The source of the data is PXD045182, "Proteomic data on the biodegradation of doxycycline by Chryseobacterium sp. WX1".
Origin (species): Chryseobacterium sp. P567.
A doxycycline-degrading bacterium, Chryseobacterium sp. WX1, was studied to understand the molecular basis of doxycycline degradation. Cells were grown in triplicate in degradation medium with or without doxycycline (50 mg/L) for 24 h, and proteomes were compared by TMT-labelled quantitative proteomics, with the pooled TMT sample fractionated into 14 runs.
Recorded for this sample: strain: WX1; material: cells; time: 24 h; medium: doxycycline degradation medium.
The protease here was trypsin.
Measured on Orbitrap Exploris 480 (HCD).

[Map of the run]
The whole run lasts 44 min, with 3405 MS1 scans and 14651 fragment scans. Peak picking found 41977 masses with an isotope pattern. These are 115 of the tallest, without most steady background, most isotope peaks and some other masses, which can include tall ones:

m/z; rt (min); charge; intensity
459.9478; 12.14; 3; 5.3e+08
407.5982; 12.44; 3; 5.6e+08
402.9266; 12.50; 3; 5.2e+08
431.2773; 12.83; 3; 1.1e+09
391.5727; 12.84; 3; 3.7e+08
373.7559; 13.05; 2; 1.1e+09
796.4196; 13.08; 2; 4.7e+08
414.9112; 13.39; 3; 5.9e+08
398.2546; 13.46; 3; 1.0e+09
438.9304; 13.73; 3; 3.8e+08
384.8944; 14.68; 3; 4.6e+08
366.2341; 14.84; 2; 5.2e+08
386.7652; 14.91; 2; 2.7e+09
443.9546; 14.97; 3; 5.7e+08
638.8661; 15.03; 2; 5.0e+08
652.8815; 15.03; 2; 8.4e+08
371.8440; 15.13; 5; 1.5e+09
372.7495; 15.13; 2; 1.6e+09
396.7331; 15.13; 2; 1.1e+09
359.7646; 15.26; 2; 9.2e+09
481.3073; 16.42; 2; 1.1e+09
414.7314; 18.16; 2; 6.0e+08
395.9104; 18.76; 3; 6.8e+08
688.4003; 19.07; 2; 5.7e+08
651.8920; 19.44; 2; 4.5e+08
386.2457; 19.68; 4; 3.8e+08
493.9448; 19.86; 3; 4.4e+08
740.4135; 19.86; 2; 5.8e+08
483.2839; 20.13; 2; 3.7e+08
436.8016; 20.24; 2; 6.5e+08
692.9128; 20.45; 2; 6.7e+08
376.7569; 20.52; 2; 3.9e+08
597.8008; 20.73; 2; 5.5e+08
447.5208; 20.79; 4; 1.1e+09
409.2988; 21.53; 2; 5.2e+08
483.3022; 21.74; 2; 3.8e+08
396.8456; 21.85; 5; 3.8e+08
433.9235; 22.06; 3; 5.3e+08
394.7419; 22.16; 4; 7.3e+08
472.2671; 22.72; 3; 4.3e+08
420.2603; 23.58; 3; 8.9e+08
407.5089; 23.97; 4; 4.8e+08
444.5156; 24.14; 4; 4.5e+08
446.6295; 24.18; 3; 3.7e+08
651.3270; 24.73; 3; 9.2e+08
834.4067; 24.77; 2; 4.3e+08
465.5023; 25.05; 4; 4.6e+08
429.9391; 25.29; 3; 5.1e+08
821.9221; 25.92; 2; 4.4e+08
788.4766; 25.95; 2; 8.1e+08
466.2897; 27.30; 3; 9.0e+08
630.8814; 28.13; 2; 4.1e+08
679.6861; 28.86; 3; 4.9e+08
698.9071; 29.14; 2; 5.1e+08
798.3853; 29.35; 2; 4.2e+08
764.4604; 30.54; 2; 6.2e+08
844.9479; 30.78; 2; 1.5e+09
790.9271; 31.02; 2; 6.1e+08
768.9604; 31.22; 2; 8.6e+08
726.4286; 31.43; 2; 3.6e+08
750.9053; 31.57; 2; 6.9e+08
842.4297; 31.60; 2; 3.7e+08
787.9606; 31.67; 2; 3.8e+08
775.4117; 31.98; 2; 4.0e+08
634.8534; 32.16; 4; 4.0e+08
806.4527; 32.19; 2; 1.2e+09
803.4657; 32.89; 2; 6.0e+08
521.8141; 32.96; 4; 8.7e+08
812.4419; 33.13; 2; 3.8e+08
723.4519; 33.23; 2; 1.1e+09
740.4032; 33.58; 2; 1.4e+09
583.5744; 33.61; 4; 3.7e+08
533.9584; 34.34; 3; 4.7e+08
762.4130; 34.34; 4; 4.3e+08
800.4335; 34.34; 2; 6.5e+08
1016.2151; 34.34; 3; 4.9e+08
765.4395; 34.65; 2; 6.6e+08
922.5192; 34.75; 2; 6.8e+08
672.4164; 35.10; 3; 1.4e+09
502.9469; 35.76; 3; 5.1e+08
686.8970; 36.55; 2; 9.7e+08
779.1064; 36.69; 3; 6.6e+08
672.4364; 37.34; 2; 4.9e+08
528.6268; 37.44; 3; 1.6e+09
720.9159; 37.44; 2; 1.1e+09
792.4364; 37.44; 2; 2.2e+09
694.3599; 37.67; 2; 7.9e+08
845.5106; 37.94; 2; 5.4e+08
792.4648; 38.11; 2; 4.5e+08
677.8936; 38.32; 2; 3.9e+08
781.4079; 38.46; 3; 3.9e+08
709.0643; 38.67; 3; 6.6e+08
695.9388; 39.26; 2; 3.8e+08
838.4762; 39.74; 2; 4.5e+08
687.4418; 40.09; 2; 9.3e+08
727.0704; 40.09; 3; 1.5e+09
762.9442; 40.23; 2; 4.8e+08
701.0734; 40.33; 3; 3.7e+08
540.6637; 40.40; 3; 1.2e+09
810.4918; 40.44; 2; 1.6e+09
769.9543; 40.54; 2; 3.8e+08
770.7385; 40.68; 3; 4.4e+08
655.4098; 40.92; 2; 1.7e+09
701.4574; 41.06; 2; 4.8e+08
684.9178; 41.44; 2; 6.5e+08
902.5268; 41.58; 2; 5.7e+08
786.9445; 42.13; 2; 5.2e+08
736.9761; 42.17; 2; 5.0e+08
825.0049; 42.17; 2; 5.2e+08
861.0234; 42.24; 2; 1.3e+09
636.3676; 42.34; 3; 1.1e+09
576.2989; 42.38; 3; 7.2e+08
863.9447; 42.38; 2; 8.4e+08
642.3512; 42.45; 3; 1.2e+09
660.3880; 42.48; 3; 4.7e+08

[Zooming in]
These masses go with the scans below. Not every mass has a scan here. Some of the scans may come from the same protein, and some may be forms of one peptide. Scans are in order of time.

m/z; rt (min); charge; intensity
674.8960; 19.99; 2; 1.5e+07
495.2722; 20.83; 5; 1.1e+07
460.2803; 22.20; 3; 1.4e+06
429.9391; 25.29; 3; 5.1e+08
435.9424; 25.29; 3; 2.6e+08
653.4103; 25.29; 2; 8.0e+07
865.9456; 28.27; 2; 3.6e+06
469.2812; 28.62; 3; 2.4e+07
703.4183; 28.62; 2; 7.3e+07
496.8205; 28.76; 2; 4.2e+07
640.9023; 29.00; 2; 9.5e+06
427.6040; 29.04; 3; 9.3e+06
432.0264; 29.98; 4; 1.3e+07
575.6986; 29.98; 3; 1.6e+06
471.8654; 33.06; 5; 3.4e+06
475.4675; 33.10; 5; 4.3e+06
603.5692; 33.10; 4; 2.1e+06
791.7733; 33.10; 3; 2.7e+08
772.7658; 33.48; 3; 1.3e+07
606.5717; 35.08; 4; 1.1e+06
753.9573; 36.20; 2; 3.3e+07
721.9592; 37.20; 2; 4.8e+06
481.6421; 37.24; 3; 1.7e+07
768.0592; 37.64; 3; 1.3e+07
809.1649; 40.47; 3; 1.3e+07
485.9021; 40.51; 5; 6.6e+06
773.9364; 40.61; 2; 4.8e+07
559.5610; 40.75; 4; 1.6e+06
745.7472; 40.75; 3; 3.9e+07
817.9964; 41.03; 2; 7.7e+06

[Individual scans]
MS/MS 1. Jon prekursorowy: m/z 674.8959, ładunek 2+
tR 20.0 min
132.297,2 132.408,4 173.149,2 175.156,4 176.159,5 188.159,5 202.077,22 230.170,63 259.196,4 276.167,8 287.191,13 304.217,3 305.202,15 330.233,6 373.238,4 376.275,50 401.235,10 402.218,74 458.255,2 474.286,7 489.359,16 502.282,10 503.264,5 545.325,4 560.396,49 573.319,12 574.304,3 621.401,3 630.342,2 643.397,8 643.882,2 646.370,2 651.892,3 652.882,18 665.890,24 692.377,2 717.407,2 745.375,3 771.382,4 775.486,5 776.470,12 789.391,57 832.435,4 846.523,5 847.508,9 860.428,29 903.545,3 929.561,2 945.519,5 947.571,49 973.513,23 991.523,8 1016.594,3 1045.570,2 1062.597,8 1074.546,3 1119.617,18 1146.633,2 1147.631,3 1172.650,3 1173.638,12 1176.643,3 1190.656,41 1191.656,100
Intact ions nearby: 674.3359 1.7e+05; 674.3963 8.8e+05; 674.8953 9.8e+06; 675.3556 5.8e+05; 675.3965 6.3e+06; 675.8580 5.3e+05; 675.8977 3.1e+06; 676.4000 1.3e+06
Peptide: [TMT6plex]-GN[Deamidated]TATNALK[TMT6plex] (highly likely) / [TMT6plex]-GNTATN[Deamidated]ALK[TMT6plex] (less likely)
Same sequence; the site is what is uncertain.
From: Elongation factor P (efp, A0A1Z3W3X7, Chryseobacterium indologenes)
Peak annotations, assuming the first:
376.275  y1
489.359  y2
560.396  y3
775.486  y5
846.523  y6
947.571  y7
474.286  y7^2
1062.597  y8
287.191  b1
402.218  b2
503.264  b3
574.304  b4
789.391  b6
860.428  b7
973.513  b8
929.561  y7-18
1045.570  y8-17
771.382  b6-18
259.196  a1
832.435  a7
945.519  a8
665.890  precursor-18^2
230.170  tag ion

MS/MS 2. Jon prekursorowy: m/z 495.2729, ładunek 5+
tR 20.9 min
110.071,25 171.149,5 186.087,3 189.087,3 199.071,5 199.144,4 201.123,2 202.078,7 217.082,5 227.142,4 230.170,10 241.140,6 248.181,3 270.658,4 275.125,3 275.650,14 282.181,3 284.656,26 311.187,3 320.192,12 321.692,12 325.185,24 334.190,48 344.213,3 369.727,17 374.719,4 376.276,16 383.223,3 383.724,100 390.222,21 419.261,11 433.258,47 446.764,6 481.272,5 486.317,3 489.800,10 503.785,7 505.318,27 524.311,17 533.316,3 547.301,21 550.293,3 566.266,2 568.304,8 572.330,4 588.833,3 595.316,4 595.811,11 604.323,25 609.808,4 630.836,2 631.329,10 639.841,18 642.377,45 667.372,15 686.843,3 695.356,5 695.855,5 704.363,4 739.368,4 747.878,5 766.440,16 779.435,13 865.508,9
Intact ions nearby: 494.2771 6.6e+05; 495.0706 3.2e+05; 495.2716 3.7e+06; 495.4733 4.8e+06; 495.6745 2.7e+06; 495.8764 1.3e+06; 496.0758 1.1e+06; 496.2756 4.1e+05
Peptide: [TMT6plex]-NHSVVVLSEANSNLHHEK[TMT6plex] (almost certain)
From: 2-succinyl-5-enolpyruvyl-6-hydroxy-3-cyclohexene-1-carboxylate synthase (menD, A0A411DP98, Chryseobacterium indologenes)
Peak annotations:
376.276  y1
505.318  y2
642.377  y3
321.692  y3^2
779.435  y4
390.222  y4^2
446.764  y5^2
503.785  y6^2
547.301  y7^2
604.323  y8^2
639.841  y9^2
704.363  y10^2
747.878  y11^2
344.213  b1
481.272  b2
241.140  b2^2
568.304  b3
284.656  b3^2
667.372  b4
334.190  b4^2
766.440  b5
383.724  b5^2
865.508  b6
433.258  b6^2
489.800  b7^2
533.316  b8^2
595.316  y8-18^2
595.811  y8-17^2
630.836  y9-18^2
631.329  y9-17^2
695.356  y10-18^2
695.855  y10-17^2
739.368  y11-17^2
550.293  b3-18
275.650  b3-18^2
325.185  b4-18^2
374.719  b5-18^2
524.311  b8-18^2
588.833  b9-18^2
171.149  internal-VV-28
186.087  internal-AN
189.087  internal-SE-28
199.071  internal-SE-18
199.144  internal-VV
201.123  internal-LS
217.082  internal-SE
275.125  internal-HH
110.071  immonium H
230.170  tag ion

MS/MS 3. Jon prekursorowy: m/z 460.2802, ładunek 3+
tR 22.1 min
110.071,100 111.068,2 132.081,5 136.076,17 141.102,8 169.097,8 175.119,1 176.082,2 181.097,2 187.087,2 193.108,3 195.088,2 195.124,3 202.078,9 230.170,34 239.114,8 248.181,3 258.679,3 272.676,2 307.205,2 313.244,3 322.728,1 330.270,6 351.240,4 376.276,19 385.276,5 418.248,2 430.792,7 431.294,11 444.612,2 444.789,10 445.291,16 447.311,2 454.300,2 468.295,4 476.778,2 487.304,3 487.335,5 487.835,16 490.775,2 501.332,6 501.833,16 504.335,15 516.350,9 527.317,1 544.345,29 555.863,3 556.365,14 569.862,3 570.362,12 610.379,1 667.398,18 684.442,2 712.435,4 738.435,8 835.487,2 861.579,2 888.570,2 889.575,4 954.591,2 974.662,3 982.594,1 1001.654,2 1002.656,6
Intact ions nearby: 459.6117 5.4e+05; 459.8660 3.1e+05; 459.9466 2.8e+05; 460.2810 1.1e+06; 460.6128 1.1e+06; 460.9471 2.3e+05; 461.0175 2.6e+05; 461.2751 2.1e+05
Peptide: K[TMT6plex]WPAYQK[TMT6plex] (more likely than not) / [TMT6plex]-KWPAYQK[TMT6plex] (less likely)
Same sequence; the site is what is uncertain.
From: Cupin-like domain-containing protein (EU348_19335, A0A411DS56, Chryseobacterium indologenes)
Peak annotations, assuming the first:
376.276  y1
504.335  y2
667.398  y3
738.435  y4
835.487  y5
418.248  y5^2
544.345  b2
272.676  b2^2
712.435  b4
487.304  y2-17
527.317  b2-17
330.270  a1
516.350  a2
684.442  a4
136.076  immonium Y
230.170  tag ion

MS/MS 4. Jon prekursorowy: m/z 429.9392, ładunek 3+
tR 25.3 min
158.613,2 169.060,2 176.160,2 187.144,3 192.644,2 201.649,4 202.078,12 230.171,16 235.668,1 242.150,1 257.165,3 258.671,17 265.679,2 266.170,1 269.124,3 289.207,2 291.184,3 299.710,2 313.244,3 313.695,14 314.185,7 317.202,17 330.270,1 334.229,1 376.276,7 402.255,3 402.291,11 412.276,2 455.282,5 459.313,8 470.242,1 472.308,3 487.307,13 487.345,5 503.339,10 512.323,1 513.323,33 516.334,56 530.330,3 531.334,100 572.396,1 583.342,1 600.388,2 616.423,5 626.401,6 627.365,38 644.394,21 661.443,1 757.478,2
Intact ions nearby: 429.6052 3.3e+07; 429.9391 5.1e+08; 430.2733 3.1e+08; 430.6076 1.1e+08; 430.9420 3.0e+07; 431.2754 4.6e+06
Peptide: [TMT6plex]-SITIQGT[Dehydrated]K[TMT6plex] (highly likely)
From: Large ribosomal subunit protein bL25 (rplY, A0A411DRM7, Chryseobacterium indologenes)
Peak annotations:
376.276  y1
459.313  y2
516.334  y3
258.671  y3^2
644.394  y4
757.478  y5
317.202  b1
531.334  b3
627.365  y4-17
313.695  y4-18^2
314.185  y4-17^2
412.276  b2-18
513.323  b3-18
626.401  b4-18
289.207  a1
402.291  a2
503.339  a3
242.150  internal-IQ
269.124  internal-QGT[Dehydrated]
230.171  tag ion

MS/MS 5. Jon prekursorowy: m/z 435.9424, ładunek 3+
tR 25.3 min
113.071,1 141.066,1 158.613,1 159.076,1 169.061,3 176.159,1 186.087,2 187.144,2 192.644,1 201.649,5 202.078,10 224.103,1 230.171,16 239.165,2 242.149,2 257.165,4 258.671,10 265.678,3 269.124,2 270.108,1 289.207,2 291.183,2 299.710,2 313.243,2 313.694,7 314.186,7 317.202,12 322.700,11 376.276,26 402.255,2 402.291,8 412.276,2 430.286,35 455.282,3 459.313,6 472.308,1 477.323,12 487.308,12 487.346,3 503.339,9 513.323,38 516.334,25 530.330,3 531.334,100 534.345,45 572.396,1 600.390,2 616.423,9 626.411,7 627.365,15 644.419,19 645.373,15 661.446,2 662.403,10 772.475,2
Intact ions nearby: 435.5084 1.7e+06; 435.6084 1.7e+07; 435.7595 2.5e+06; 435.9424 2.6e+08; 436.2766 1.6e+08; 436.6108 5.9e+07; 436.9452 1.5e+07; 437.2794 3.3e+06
Compared with scan 4, the neutral mass is about 18.01 Da heavier. Recurring here: scan 4's b1, b3 and y1. Shifted by that mass: scan 4's y2 to 477.323, y3 to 534.345, y4 to 662.403.
Peptide: [TMT6plex]-SITIQGTK[TMT6plex] (almost certain)
From: Large ribosomal subunit protein bL25 (rplY, A0A411DRM7, Chryseobacterium indologenes)
Peak annotations:
376.276  y1
477.323  y2
239.165  y2^2
534.345  y3
662.403  y4
317.202  b1
430.286  b2
531.334  b3
644.419  b4
772.475  b5
459.313  y2-18
516.334  y3-18
258.671  y3-18^2
645.373  y4-17
322.700  y4-18^2
412.276  b2-18
513.323  b3-18
626.411  b4-18
289.207  a1
402.291  a2
503.339  a3
616.423  a4
141.066  internal-GT-18
159.076  internal-GT
186.087  internal-QG
242.149  internal-IQ
230.171  tag ion

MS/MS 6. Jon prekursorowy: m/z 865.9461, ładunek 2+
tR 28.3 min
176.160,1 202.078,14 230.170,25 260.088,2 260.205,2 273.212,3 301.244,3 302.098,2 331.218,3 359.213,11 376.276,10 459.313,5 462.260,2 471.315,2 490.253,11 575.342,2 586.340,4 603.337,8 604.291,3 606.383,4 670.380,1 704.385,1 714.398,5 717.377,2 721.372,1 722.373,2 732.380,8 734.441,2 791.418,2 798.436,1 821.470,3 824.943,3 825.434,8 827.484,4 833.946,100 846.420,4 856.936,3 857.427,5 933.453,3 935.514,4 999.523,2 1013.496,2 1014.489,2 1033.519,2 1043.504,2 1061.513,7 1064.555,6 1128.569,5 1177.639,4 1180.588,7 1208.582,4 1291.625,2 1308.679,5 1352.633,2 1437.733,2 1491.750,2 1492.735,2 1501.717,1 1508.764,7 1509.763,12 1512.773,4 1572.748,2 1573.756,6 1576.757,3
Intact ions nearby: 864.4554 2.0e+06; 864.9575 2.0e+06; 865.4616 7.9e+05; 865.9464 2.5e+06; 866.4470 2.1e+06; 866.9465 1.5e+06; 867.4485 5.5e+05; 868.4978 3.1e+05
Peptide: [TMT6plex]-EMIENSQFM[Oxidation]K[TMT6plex] (almost certain)
From: Elongation factor P (efp, A0A1Z3W3X7, Chryseobacterium indologenes)
Peak annotations:
376.276  y1
670.380  y3
798.436  y4
359.213  b1
490.253  b2
603.337  b3
732.380  b4
846.420  b5
933.453  b6
1061.513  b7
1208.582  b8
459.313  y2-64
606.383  y3-64
734.441  y4-64
821.470  y5-64
935.514  y6-64
1064.555  y7-64
1177.639  y8-64
1308.679  y9-64
1043.504  b7-18
1291.625  b9-64
331.218  a1
462.260  a2
575.342  a3
704.385  a4
1033.519  a7
1180.588  a8
833.946  precursor-64^2
856.936  precursor-18^2
857.427  precursor-17^2
230.170  tag ion

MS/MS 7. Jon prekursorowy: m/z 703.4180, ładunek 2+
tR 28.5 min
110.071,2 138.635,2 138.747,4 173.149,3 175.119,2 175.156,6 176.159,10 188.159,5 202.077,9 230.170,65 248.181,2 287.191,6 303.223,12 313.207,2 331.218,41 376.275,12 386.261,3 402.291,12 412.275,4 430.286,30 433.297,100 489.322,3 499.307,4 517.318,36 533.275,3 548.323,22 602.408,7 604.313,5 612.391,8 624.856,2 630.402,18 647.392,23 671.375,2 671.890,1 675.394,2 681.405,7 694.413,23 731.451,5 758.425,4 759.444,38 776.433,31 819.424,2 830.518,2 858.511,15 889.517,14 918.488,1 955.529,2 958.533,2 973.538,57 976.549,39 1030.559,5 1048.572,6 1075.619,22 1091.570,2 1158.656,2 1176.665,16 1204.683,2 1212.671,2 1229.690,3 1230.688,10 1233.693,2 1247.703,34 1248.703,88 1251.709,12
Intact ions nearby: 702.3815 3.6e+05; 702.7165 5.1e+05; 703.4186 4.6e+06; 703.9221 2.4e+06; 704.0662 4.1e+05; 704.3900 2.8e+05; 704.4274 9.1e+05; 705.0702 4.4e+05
Peptide: [TMT6plex]-TVSIEVDGK[TMT6plex] (almost certain)
From: Large ribosomal subunit protein bL25 (rplY, A0A411DRM7, Chryseobacterium indologenes)
Peak annotations:
376.275  y1
433.297  y2
548.323  y3
647.392  y4
776.433  y5
889.517  y6
976.549  y7
1075.619  y8
331.218  b1
430.286  b2
517.318  b3
630.402  b4
759.444  b5
858.511  b6
973.538  b7
1030.559  b8
758.425  y5-18
958.533  y7-18
412.275  b2-18
499.307  b3-18
612.391  b4-18
955.529  b7-18
303.223  a1
402.291  a2
489.322  a3
602.408  a4
731.451  a5
830.518  a6
694.413  precursor-18^2
230.170  tag ion

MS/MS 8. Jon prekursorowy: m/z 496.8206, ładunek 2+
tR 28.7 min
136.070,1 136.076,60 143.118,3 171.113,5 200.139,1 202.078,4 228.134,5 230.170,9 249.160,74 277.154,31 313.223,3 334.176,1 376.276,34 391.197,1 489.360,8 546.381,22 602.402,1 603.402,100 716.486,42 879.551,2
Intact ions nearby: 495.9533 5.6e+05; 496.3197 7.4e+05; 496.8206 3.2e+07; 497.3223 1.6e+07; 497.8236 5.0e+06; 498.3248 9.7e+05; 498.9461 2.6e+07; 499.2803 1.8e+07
Peptide: LYIGGIK[TMT6plex] (almost certain)
From: Large ribosomal subunit protein bL25 (rplY, A0A411DRM7, Chryseobacterium indologenes)
Peak annotations:
376.276  y1
489.360  y2
546.381  y3
603.402  y4
716.486  y5
879.551  y6
277.154  b2
249.160  a2
143.118  internal-IG-28
171.113  internal-IG
228.134  internal-IGG
334.176  internal-YIG
391.197  internal-YIGG
136.076  immonium Y
230.170  tag ion

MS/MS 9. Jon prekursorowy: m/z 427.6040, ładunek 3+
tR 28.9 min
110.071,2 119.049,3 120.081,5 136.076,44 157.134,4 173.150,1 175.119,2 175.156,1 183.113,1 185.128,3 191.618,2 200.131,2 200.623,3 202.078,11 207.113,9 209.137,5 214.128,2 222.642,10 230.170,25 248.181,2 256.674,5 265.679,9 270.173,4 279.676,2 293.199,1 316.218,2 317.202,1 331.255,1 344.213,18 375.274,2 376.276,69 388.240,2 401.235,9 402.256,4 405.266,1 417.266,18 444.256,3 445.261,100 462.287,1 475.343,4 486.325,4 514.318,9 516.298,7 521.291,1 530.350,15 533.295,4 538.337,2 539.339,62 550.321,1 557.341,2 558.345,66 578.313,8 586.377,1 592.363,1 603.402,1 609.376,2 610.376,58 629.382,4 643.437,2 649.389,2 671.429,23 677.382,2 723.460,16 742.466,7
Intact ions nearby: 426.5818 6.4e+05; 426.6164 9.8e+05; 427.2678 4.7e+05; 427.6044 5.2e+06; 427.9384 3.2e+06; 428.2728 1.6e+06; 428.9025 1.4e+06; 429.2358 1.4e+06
Peptide: [TMT6plex]-NTIIAYK[TMT6plex] (almost certain)
From: Bifunctional protein FolD (folD, A0A1N7PNH1, Chryseobacterium gambrini)
Peak annotations:
376.276  y1
539.339  y2
270.173  y2^2
610.376  y3
723.460  y4
344.213  b1
445.261  b2
558.345  b3
671.429  b4
742.466  b5
592.363  y3-18
316.218  a1
417.266  a2
530.350  a3
643.437  a4
157.134  internal-IA-28
185.128  internal-IA
136.076  immonium Y
230.170  tag ion

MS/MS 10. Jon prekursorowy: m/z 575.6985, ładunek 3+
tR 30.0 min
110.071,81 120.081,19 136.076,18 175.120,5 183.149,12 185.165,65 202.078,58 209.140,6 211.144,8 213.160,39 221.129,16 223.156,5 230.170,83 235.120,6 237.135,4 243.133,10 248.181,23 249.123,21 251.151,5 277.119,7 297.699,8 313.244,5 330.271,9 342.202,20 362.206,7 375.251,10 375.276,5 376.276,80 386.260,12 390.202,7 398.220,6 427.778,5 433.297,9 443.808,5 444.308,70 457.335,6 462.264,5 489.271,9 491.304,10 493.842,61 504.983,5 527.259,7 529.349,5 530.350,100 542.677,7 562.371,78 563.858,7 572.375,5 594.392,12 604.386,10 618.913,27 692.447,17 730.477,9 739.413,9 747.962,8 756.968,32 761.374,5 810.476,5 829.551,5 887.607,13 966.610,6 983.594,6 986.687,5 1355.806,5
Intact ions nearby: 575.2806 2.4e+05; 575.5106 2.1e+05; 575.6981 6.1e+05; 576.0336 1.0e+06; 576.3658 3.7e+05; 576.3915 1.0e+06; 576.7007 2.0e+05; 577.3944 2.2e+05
Peptide: VIEFLHVK[TMT6plex]PGK[TMT6plex] (almost certain)
From: Elongation factor P (efp, A0A1Z3W3X7, Chryseobacterium indologenes)
Peak annotations:
376.276  y1
433.297  y2
530.350  y3
887.607  y4
444.308  y4^2
493.842  y5^2
562.371  y6^2
618.913  y7^2
692.447  y8^2
756.968  y9^2
504.983  y9^3
542.677  y10^3
213.160  b2
342.202  b3
489.271  b4
739.413  b6
747.962  y9-18^2
185.165  a2
209.140  internal-HV-28
223.156  internal-LH-28
237.135  internal-HV
243.133  internal-IE
249.123  internal-EF-28
251.151  internal-LH
277.119  internal-EF
390.202  internal-IEF
398.220  internal-FLH
457.335  internal-VK[TMT6plex]
527.259  internal-EFLH
594.392  internal-HVK[TMT6plex]
110.071  immonium H
120.081  immonium F
230.170  tag ion

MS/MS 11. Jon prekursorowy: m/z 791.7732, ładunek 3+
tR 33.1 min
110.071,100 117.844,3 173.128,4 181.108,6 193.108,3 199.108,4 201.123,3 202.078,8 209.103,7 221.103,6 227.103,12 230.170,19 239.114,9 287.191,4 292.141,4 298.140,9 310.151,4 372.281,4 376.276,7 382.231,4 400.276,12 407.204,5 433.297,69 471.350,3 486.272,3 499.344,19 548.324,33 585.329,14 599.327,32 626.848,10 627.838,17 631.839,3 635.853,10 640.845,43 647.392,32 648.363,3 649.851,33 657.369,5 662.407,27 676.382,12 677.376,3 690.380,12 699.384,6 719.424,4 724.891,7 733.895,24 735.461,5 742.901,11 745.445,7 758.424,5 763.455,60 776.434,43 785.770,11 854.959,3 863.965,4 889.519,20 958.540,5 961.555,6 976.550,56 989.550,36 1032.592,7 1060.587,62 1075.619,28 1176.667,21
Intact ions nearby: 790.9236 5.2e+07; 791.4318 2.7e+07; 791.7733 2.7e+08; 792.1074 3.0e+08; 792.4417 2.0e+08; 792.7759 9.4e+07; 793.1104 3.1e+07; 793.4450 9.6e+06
Against scan 7, this peptide measures about 967.48 Da heavier. The peaks in common include that scan's y1, y2, y3, y4, y5, y6, y7 and y8.
Peptide: [TMT6plex]-GLVYTPEAHTVSIEVDGK[TMT6plex] (almost certain)
From: Large ribosomal subunit protein bL25 (rplY, A0A411DRM7, Chryseobacterium indologenes)
Peak annotations:
376.276  y1
433.297  y2
548.324  y3
647.392  y4
776.434  y5
889.519  y6
976.550  y7
1075.619  y8
1176.667  y9
657.369  y10^2
287.191  b1
400.276  b2
499.344  b3
662.407  b4
763.455  b5
989.550  b7
1060.587  b8
599.327  b9^2
649.851  b10^2
699.384  b11^2
742.901  b12^2
863.965  b14^2
758.424  y5-18
958.540  y7-18
648.363  y10-18^2
745.445  b5-18
640.845  b10-18^2
690.380  b11-18^2
733.895  b12-18^2
854.959  b14-18^2
372.281  a2
471.350  a3
735.461  a5
961.555  a7
1032.592  a8
785.770  precursor-18^3
173.128  internal-TV-28
181.108  internal-AH-28
199.108  internal-TP
201.123  internal-TV
209.103  internal-AH
221.103  internal-HT-18
227.103  internal-PE
239.114  internal-HT
292.141  internal-AHT-18
298.140  internal-PEA
310.151  internal-AHT
110.071  immonium H
230.170  tag ion

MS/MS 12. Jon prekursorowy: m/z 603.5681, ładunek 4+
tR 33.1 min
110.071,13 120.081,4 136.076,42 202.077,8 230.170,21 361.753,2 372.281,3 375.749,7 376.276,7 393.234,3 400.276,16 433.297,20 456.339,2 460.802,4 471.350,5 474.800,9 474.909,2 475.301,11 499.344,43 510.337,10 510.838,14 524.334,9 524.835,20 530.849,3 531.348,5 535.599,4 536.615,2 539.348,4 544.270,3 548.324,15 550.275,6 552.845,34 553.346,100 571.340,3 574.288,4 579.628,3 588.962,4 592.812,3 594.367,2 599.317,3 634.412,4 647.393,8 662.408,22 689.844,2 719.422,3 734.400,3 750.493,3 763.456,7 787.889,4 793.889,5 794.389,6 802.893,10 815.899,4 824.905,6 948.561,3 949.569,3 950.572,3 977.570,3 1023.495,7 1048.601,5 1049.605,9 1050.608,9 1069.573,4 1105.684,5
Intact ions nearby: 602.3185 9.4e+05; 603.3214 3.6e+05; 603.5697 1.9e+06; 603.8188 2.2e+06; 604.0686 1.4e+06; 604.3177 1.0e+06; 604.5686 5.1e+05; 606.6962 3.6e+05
Against scan 11, this peptide measures about 37.95 Da heavier. The peaks in common include scan 11's b2, b3, b4, b5, y1, y2, y3 and y4.
Peptide: [TMT6plex]-GLVYTPEAHTVSIEVDGK[TMT6plex] and a calcium ion in place of two protons (+37.947 Da), position not fixed by the fragments (highly likely)
From: Large ribosomal subunit protein bL25 (rplY, A0A411DRM7, Chryseobacterium indologenes)
Peak annotations:
376.276  y1
433.297  y2
548.324  y3
647.393  y4
474.909  y11^3
824.905  y13^2
550.275  y13^3
400.276  b2
499.344  b3
662.408  b4
763.456  b5
815.899  y13-18^2
372.281  a2
471.350  a3
634.412  a4
110.071  immonium H
136.076  immonium Y
230.170  tag ion

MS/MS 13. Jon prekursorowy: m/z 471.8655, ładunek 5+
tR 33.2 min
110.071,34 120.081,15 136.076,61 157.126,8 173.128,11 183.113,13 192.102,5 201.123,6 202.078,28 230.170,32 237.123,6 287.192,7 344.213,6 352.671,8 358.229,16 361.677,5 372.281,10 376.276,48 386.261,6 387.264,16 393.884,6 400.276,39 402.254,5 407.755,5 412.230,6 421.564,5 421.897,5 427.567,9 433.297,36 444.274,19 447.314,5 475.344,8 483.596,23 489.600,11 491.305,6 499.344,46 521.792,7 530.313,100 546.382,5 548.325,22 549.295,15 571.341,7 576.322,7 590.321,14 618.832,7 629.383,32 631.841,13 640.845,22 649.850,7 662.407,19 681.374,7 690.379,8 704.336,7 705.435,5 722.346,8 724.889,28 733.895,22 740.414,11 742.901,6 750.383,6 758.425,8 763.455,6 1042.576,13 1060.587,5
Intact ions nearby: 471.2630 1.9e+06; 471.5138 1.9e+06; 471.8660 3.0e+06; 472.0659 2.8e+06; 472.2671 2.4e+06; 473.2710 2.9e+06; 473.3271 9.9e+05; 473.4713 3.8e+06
Peptide: unassigned

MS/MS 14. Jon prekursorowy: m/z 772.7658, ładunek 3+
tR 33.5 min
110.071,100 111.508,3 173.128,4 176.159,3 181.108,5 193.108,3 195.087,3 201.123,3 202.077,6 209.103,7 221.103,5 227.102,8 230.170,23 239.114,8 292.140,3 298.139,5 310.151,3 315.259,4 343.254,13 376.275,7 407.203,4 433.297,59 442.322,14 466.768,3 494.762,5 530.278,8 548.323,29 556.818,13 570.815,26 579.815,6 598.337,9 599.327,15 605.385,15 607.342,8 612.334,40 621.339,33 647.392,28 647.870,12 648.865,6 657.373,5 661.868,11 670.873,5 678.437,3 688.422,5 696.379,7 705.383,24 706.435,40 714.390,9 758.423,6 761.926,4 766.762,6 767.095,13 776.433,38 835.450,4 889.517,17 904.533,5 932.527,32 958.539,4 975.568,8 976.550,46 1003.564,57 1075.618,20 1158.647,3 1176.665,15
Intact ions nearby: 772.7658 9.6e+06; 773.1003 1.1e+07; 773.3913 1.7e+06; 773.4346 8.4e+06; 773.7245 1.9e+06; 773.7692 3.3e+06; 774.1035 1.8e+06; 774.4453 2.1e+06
Relative to scan 11, the neutral mass is about 57.02 Da lighter. Recurring here: scan 11's y2, y3, y4, y5, y6, y7, y8 and y9. Moved by the same mass: that scan's b2 to 343.254 (b1 here), b3 to 442.322 (b2 here), b4 to 605.385 (b3 here), b5 to 706.435 (b4 here), b7 to 932.527 (b6 here).
Peptide: [TMT6plex]-LVYTPEAHTVSIEVDGK[TMT6plex] (almost certain)
From: Large ribosomal subunit protein bL25 (rplY, A0A411DRM7, Chryseobacterium indologenes)
Peak annotations:
376.275  y1
433.297  y2
548.323  y3
647.392  y4
776.433  y5
889.517  y6
976.550  y7
1075.618  y8
1176.665  y9
343.254  b1
442.322  b2
605.385  b3
706.435  b4
932.527  b6
1003.564  b7
570.815  b8^2
621.339  b9^2
670.873  b10^2
714.390  b11^2
835.450  b13^2
758.423  y5-18
958.539  y7-18
1158.647  y9-18
688.422  b4-18
612.334  b9-18^2
661.868  b10-18^2
705.383  b11-18^2
761.926  b12-18^2
315.259  a1
678.437  a4
904.533  a6
975.568  a7
766.762  precursor-18^3
767.095  precursor-17^3
173.128  internal-TV-28
181.108  internal-AH-28
201.123  internal-TV
209.103  internal-AH
221.103  internal-HT-18
227.102  internal-PE
239.114  internal-HT
292.140  internal-AHT-18
298.139  internal-PEA
310.151  internal-AHT
110.071  immonium H
230.170  tag ion

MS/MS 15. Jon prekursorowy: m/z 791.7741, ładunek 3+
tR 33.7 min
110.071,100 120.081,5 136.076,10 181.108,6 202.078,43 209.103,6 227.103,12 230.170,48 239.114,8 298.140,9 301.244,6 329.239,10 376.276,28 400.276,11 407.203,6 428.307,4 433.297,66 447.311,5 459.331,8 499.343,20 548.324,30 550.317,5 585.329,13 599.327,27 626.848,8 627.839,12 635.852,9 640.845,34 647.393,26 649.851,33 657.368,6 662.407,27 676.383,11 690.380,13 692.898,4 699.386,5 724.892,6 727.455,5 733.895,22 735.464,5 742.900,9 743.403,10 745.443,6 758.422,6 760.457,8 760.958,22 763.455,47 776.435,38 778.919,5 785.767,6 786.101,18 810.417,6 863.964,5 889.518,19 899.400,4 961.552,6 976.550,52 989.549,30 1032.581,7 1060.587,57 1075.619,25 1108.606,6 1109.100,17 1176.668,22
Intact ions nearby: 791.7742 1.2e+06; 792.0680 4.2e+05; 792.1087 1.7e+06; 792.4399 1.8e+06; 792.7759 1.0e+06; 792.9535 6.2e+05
The same precursor as scan 11. The peaks in common include scan 11's y3, y4, y5, y6, y7, y8, y9 and y10^2.
Peptide: [TMT6plex]-GLVYTPEAHTVSIEVDGK[TMT6plex] (almost certain)
From: Large ribosomal subunit protein bL25 (rplY, A0A411DRM7, Chryseobacterium indologenes)
Peak annotations:
376.276  y1
433.297  y2
548.324  y3
647.393  y4
776.435  y5
889.518  y6
976.550  y7
1075.619  y8
1176.668  y9
657.368  y10^2
400.276  b2
499.343  b3
662.407  b4
763.455  b5
989.549  b7
1060.587  b8
599.327  b9^2
649.851  b10^2
699.386  b11^2
742.900  b12^2
863.964  b14^2
758.422  y5-18
745.443  b5-18
640.845  b10-18^2
690.380  b11-18^2
733.895  b12-18^2
735.464  a5
961.552  a7
785.767  precursor-18^3
786.101  precursor-17^3
181.108  internal-AH-28
209.103  internal-AH
227.103  internal-PE
239.114  internal-HT
298.140  internal-PEA
110.071  immonium H
136.076  immonium Y
230.170  tag ion
743.403  b12^2 isotope

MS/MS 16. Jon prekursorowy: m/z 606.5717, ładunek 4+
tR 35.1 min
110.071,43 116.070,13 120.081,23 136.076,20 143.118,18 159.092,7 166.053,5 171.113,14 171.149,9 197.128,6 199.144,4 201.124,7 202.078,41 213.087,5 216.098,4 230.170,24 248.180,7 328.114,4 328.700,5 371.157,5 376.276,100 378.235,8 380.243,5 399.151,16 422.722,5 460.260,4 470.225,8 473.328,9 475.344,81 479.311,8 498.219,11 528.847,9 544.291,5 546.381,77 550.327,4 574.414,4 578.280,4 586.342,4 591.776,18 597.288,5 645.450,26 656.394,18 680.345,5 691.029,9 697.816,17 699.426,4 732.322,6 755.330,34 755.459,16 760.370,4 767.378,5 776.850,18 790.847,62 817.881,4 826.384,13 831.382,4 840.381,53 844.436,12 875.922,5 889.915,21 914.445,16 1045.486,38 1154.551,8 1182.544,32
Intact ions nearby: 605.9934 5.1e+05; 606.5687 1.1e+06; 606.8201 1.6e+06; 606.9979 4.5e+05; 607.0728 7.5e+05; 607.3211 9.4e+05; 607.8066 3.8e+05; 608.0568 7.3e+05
Peptide: [TMT6plex]-TEGYSFMHPDN[Deamidated]AVVVAVK[TMT6plex] (almost certain)
From: Large ribosomal subunit protein bL25 (rplY, A0A411DRM7, Chryseobacterium indologenes)
Peak annotations:
376.276  y1
475.344  y2
546.381  y3
645.450  y4
460.260  b2
680.345  b4
767.378  b5
914.445  b6
1045.486  b7
1182.544  b8
591.776  b8^2
697.816  b10^2
755.330  b11^2
790.847  b12^2
840.381  b13^2
889.915  b14^2
831.382  b13-18^2
1154.551  a8
143.118  internal-AV-28
171.113  internal-AV
171.149  internal-VV-28
199.144  internal-VV
213.087  internal-PD
328.114  internal-PDN[Deamidated]
399.151  internal-PDN[Deamidated]A
498.219  internal-PDN[Deamidated]AV
597.288  internal-PDN[Deamidated]AVV
110.071  immonium H
120.081  immonium F
136.076  immonium Y
230.170  tag ion

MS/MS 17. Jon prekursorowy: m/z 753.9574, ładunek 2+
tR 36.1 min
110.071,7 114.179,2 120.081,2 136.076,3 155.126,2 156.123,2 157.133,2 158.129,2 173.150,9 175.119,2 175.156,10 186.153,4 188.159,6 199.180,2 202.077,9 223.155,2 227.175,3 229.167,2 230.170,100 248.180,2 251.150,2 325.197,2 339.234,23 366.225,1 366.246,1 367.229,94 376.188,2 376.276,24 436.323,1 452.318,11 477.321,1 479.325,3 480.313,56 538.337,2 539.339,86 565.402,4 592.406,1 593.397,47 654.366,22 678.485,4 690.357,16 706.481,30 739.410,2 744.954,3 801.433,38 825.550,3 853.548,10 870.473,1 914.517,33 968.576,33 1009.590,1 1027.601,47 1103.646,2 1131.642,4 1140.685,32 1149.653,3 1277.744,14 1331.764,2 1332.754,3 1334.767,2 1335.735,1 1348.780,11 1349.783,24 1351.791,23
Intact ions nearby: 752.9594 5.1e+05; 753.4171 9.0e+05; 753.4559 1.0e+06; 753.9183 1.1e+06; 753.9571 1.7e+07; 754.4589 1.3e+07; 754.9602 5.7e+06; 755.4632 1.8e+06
Peptide: [TMT6plex]-HILLFDYK[TMT6plex] (almost certain)
From: Cupin-like domain-containing protein (EU348_19335, A0A411DS56, Chryseobacterium indologenes)
Peak annotations:
376.276  y1
539.339  y2
654.366  y3
801.433  y4
914.517  y5
1027.601  y6
1140.685  y7
367.229  b1
480.313  b2
593.397  b3
706.481  b4
853.548  b5
968.576  b6
1131.642  b7
1009.590  y6-18
339.234  a1
452.318  a2
565.402  a3
678.485  a4
825.550  a5
1103.646  a7
744.954  precursor-18^2
199.180  internal-IL-28
227.175  internal-IL
376.188  internal-LFD
110.071  immonium H
120.081  immonium F
136.076  immonium Y
230.170  tag ion

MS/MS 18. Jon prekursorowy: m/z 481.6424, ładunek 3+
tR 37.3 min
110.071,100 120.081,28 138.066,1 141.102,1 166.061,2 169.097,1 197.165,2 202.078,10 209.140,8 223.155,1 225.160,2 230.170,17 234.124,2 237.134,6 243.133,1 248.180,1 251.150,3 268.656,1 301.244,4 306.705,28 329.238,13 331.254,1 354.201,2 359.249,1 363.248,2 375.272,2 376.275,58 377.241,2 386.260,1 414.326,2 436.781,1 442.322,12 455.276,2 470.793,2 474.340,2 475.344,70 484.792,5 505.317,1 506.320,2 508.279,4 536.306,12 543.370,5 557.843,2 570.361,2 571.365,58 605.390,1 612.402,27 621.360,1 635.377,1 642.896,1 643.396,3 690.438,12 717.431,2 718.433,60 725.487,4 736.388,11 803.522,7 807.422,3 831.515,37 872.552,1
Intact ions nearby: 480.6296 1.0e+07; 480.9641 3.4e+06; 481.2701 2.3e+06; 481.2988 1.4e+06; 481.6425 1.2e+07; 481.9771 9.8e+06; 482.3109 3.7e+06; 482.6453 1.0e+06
Peptide: [TMT6plex]-VIEFLHVK[TMT6plex] (almost certain)
From: Elongation factor P (efp, A0A1Z3W3X7, Chryseobacterium indologenes)
Peak annotations:
376.275  y1
475.344  y2
612.402  y3
306.705  y3^2
725.487  y4
363.248  y4^2
872.552  y5
436.781  y5^2
557.843  y7^2
329.238  b1
442.322  b2
571.365  b3
718.433  b4
831.515  b5
484.792  b6^2
359.249  y1-17
301.244  a1
414.326  a2
543.370  a3
690.438  a4
803.522  a5
209.140  internal-HV-28
223.155  internal-LH-28
237.134  internal-HV
243.133  internal-IE
251.150  internal-LH
110.071  immonium H
120.081  immonium F
230.170  tag ion

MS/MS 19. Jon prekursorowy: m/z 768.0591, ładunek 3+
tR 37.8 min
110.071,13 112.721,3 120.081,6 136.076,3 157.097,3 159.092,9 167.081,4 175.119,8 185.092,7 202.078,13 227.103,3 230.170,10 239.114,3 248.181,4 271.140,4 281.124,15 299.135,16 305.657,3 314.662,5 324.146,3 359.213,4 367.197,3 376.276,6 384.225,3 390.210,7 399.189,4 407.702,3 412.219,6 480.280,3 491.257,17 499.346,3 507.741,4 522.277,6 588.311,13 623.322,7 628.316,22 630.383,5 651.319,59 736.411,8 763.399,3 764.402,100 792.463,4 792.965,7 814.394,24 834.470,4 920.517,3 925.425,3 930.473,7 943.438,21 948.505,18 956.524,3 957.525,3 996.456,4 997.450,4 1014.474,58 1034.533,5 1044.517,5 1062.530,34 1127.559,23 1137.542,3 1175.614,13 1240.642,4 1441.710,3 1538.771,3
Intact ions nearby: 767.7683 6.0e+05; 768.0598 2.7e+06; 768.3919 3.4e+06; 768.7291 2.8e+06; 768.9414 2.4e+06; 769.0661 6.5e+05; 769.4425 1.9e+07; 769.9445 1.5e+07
Peptide: [TMT6plex]-EYEIPSNLIAEWHTSQR (almost certain)
From: 2-succinyl-5-enolpyruvyl-6-hydroxy-3-cyclohexene-1-carboxylate synthase (menD, A0A411DP98, Chryseobacterium indologenes)
Peak annotations:
175.119  y1
390.210  y3
491.257  y4
628.316  y5
314.662  y5^2
814.394  y6
407.702  y6^2
943.438  y7
1014.474  y8
507.741  y8^2
1127.559  y9
1240.642  y10
1441.710  y12
1538.771  y13
359.213  b1
522.277  b2
651.319  b3
764.402  b4
1062.530  b7
1175.614  b8
305.657  y5-18^2
399.189  y6-17^2
925.425  y7-18
996.456  y8-18
997.450  y8-17
930.473  b6-18
1044.517  b7-18
623.322  a3
736.411  a4
1034.533  a7
157.097  internal-PS-28
167.081  internal-PS-18
185.092  internal-PS
239.114  internal-HT
281.124  internal-PSN-18
299.135  internal-PSN
324.146  internal-WH
412.219  internal-IPSN
110.071  immonium H
136.076  immonium Y
159.092  immonium W
230.170  tag ion

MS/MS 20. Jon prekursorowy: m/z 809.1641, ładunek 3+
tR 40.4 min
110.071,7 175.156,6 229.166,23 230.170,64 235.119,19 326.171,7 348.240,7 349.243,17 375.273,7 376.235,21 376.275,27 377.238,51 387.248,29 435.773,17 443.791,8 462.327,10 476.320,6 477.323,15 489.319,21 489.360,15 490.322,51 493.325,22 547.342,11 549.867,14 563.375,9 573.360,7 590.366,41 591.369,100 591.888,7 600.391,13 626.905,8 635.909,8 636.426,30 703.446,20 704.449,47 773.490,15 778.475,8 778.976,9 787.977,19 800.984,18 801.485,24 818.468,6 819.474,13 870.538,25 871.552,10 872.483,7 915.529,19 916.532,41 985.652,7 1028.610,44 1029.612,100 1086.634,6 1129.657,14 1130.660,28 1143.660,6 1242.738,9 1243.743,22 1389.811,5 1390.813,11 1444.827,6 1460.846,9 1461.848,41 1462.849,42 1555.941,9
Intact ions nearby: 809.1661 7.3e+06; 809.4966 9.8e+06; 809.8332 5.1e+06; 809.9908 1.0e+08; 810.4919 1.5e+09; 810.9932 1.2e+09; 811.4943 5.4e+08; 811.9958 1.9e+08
Peptide: [TMT6plex]-K[TMT6plex]ADIVITALGDPHFLK[TMT6plex] (almost certain)
From: Bifunctional protein FolD (folD, A0A1N7PNH1, Chryseobacterium gambrini)
Peak annotations:
376.275  y1
489.360  y2
636.426  y3
870.538  y5
435.773  y5^2
773.490  b3
387.248  b3^2
443.791  b4^2
985.652  b5
493.325  b5^2
549.867  b6^2
600.391  b7^2
635.909  b8^2
1555.941  b11
778.475  b11^2
626.905  b8-18^2
110.071  immonium H
230.170  tag ion
778.976  b11^2 isotope

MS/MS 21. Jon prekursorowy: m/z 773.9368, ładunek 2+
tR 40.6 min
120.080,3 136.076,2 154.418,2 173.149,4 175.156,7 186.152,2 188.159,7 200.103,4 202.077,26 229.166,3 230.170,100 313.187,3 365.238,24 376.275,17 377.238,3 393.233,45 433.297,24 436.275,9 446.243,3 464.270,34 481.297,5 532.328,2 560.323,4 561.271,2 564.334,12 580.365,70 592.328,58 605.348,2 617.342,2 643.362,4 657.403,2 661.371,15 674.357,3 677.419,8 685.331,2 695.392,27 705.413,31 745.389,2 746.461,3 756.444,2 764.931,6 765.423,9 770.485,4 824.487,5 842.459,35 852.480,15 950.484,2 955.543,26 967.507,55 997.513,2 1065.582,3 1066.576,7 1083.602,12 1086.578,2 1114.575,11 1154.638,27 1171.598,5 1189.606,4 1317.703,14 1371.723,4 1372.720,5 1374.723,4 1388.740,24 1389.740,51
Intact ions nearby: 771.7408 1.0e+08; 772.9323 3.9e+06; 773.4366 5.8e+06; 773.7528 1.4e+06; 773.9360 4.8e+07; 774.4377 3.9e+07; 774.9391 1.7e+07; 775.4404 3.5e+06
Peptide: [TMT6plex]-YAQLFDFGK[TMT6plex] (almost certain)
From: 2-succinyl-5-enolpyruvyl-6-hydroxy-3-cyclohexene-1-carboxylate synthase (menD, A0A411DP98, Chryseobacterium indologenes)
Peak annotations:
376.275  y1
433.297  y2
580.365  y3
695.392  y4
842.459  y5
955.543  y6
1083.602  y7
1154.638  y8
393.233  b1
464.270  b2
592.328  b3
705.413  b4
852.480  b5
967.507  b6
1114.575  b7
1171.598  b8
1065.582  y7-18
1066.576  y7-17
950.484  b6-17
365.238  a1
436.275  a2
564.334  a3
677.419  a4
824.487  a5
1086.578  a7
764.931  precursor-18^2
765.423  precursor-17^2
200.103  internal-AQ
313.187  internal-AQL
120.080  immonium F
136.076  immonium Y
230.170  tag ion

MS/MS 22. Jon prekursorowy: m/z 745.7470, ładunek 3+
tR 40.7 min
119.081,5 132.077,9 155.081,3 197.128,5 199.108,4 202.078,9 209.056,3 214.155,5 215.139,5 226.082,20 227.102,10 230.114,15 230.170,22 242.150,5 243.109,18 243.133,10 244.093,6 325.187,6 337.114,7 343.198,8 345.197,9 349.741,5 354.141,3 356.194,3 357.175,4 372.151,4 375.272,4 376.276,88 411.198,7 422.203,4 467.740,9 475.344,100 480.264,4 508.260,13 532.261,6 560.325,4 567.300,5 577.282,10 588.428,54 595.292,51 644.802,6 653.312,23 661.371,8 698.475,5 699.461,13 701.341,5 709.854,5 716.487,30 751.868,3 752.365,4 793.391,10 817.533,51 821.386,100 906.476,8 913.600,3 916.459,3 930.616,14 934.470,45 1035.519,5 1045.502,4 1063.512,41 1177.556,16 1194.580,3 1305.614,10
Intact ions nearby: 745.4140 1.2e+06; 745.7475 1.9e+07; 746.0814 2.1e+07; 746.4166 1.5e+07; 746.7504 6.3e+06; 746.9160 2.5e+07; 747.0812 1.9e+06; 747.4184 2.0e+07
Peptide: [TMT6plex]-DYSPELENQLTQLVK[TMT6plex] (almost certain)
From: a variant or close relative of 2-succinyl-5-enolpyruvyl-6-hydroxy-3-cyclohexene-1-carboxylate synthase (menD, A0A411DP98, Chryseobacterium indologenes)
Peak annotations:
376.276  y1
475.344  y2
588.428  y3
716.487  y4
817.533  y5
930.616  y6
345.197  b1
508.260  b2
595.292  b3
821.386  b5
934.470  b6
1063.512  b7
1177.556  b8
1305.614  b9
698.475  y4-18
699.461  y4-17
577.282  b3-18
916.459  b6-18
1045.502  b7-18
480.264  a2
567.300  a3
793.391  a5
906.476  a6
1035.519  a7
197.128  internal-LT-18
199.108  internal-PE-28
214.155  internal-QL-28
215.139  internal-LT
226.082  internal-EN-18
227.102  internal-PE
230.114  internal-TQ
242.150  internal-QL
243.109  internal-NQ
243.133  internal-EL
244.093  internal-EN
325.187  internal-QLT-18
343.198  internal-QLT
354.141  internal-ENQ-18
356.194  internal-NQL
357.175  internal-LEN
372.151  internal-ENQ
230.170  tag ion

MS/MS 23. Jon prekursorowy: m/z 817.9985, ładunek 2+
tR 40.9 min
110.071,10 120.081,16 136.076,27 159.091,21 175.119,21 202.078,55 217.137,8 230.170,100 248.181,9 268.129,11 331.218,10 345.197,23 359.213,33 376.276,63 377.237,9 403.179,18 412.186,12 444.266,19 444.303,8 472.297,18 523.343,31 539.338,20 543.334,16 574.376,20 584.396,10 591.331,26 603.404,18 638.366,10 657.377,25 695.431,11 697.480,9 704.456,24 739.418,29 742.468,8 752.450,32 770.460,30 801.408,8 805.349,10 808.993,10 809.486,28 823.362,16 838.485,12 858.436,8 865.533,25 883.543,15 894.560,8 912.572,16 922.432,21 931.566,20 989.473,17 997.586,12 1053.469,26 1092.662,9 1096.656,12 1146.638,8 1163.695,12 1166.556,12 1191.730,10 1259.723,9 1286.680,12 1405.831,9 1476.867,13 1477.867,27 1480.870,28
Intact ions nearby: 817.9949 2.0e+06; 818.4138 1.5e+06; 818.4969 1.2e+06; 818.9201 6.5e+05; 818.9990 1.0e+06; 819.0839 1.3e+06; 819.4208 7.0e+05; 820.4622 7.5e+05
Peptide: [TMT6plex]-DVFLNITGGIK[TMT6plex] (almost certain)
From: DNA repair protein RadA (radA, A0A5R9PLF9, Chryseobacterium indologenes)
Peak annotations:
376.276  y1
603.404  y4
704.456  y5
1191.730  y9
345.197  b1
444.266  b2
591.331  b3
1146.638  b9
1259.723  b10
808.993  precursor-18^2
809.486  precursor-17^2
120.081  immonium F
230.170  tag ion

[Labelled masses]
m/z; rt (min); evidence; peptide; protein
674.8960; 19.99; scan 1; [TMT6plex]-GN[Deamidated]TATNALK[TMT6plex] (site uncertain); efp
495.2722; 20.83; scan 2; [TMT6plex]-NHSVVVLSEANSNLHHEK[TMT6plex]; menD
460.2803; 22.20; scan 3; K[TMT6plex]WPAYQK[TMT6plex] (site uncertain); Cupin-like domain-containing protein (A0A411DS56)
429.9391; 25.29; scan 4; [TMT6plex]-SITIQGT[Dehydrated]K[TMT6plex]; rplY
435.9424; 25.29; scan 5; [TMT6plex]-SITIQGTK[TMT6plex]; rplY
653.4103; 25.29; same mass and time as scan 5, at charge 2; [TMT6plex]-SITIQGTK[TMT6plex]; rplY
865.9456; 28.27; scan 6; [TMT6plex]-EMIENSQFM[Oxidation]K[TMT6plex]; efp
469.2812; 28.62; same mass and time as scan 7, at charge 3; [TMT6plex]-TVSIEVDGK[TMT6plex]; rplY
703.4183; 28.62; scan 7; [TMT6plex]-TVSIEVDGK[TMT6plex]; rplY
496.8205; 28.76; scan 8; LYIGGIK[TMT6plex]; rplY
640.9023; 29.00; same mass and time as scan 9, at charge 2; [TMT6plex]-NTIIAYK[TMT6plex]; folD
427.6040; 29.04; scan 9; [TMT6plex]-NTIIAYK[TMT6plex]; folD
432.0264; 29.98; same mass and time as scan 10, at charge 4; VIEFLHVK[TMT6plex]PGK[TMT6plex]; efp
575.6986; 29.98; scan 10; VIEFLHVK[TMT6plex]PGK[TMT6plex]; efp
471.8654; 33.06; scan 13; unlabelled; -
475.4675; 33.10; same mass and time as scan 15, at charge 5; [TMT6plex]-GLVYTPEAHTVSIEVDGK[TMT6plex]; rplY
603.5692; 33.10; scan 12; [TMT6plex]-GLVYTPEAHTVSIEVDGK[TMT6plex] and a calcium ion in place of two protons (+37.947 Da), position not fixed by the fragments; rplY
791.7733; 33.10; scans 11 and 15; [TMT6plex]-GLVYTPEAHTVSIEVDGK[TMT6plex]; rplY
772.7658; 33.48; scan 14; [TMT6plex]-LVYTPEAHTVSIEVDGK[TMT6plex]; rplY
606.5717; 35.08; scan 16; [TMT6plex]-TEGYSFMHPDN[Deamidated]AVVVAVK[TMT6plex]; rplY
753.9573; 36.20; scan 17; [TMT6plex]-HILLFDYK[TMT6plex]; Cupin-like domain-containing protein (A0A411DS56)
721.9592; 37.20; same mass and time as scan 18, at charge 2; [TMT6plex]-VIEFLHVK[TMT6plex]; efp
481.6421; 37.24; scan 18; [TMT6plex]-VIEFLHVK[TMT6plex]; efp
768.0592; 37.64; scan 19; [TMT6plex]-EYEIPSNLIAEWHTSQR; menD
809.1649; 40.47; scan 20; [TMT6plex]-K[TMT6plex]ADIVITALGDPHFLK[TMT6plex]; folD
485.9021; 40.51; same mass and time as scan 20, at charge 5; [TMT6plex]-K[TMT6plex]ADIVITALGDPHFLK[TMT6plex]; folD
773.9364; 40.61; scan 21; [TMT6plex]-YAQLFDFGK[TMT6plex]; menD
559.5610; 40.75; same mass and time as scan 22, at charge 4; [TMT6plex]-DYSPELENQLTQLVK[TMT6plex]; a variant or close relative of menD
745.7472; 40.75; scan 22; [TMT6plex]-DYSPELENQLTQLVK[TMT6plex]; a variant or close relative of menD
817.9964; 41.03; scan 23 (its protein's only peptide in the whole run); [TMT6plex]-DVFLNITGGIK[TMT6plex]; radA (rests on one peptide)

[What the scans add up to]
- Scans 1, 6, 10 and 18: 4 peptides of Elongation factor P (efp, A0A1Z3W3X7, Chryseobacterium indologenes). These scans cover residues 22-32, 96-105 and 143-151 of its 188 residues.
- Scans 2, 19, 21 and 22: 4 peptides of 2-succinyl-5-enolpyruvyl-6-hydroxy-3-cyclohexene-1-carboxylate synthase (menD, A0A411DP98, Chryseobacterium indologenes) or of its close relatives.
- Scans 3 and 17: 2 peptides of Cupin-like domain-containing protein (EU348_19335, A0A411DS56, Chryseobacterium indologenes). These scans cover residues 38-44 and 161-168 of its 293 residues.
- Scans 4, 5, 7, 8, 11, 12, 14, 15 and 16: 6 peptides of Large ribosomal subunit protein bL25 (rplY, A0A411DRM7, Chryseobacterium indologenes). These scans cover residues 3-10, 50-67 and 153-177 of its 215 residues.
- Scans 9 and 20: 2 peptides of Bifunctional protein FolD (folD, A0A1N7PNH1, Chryseobacterium gambrini). These scans cover residues 205-220 and 282-288 of its 294 residues.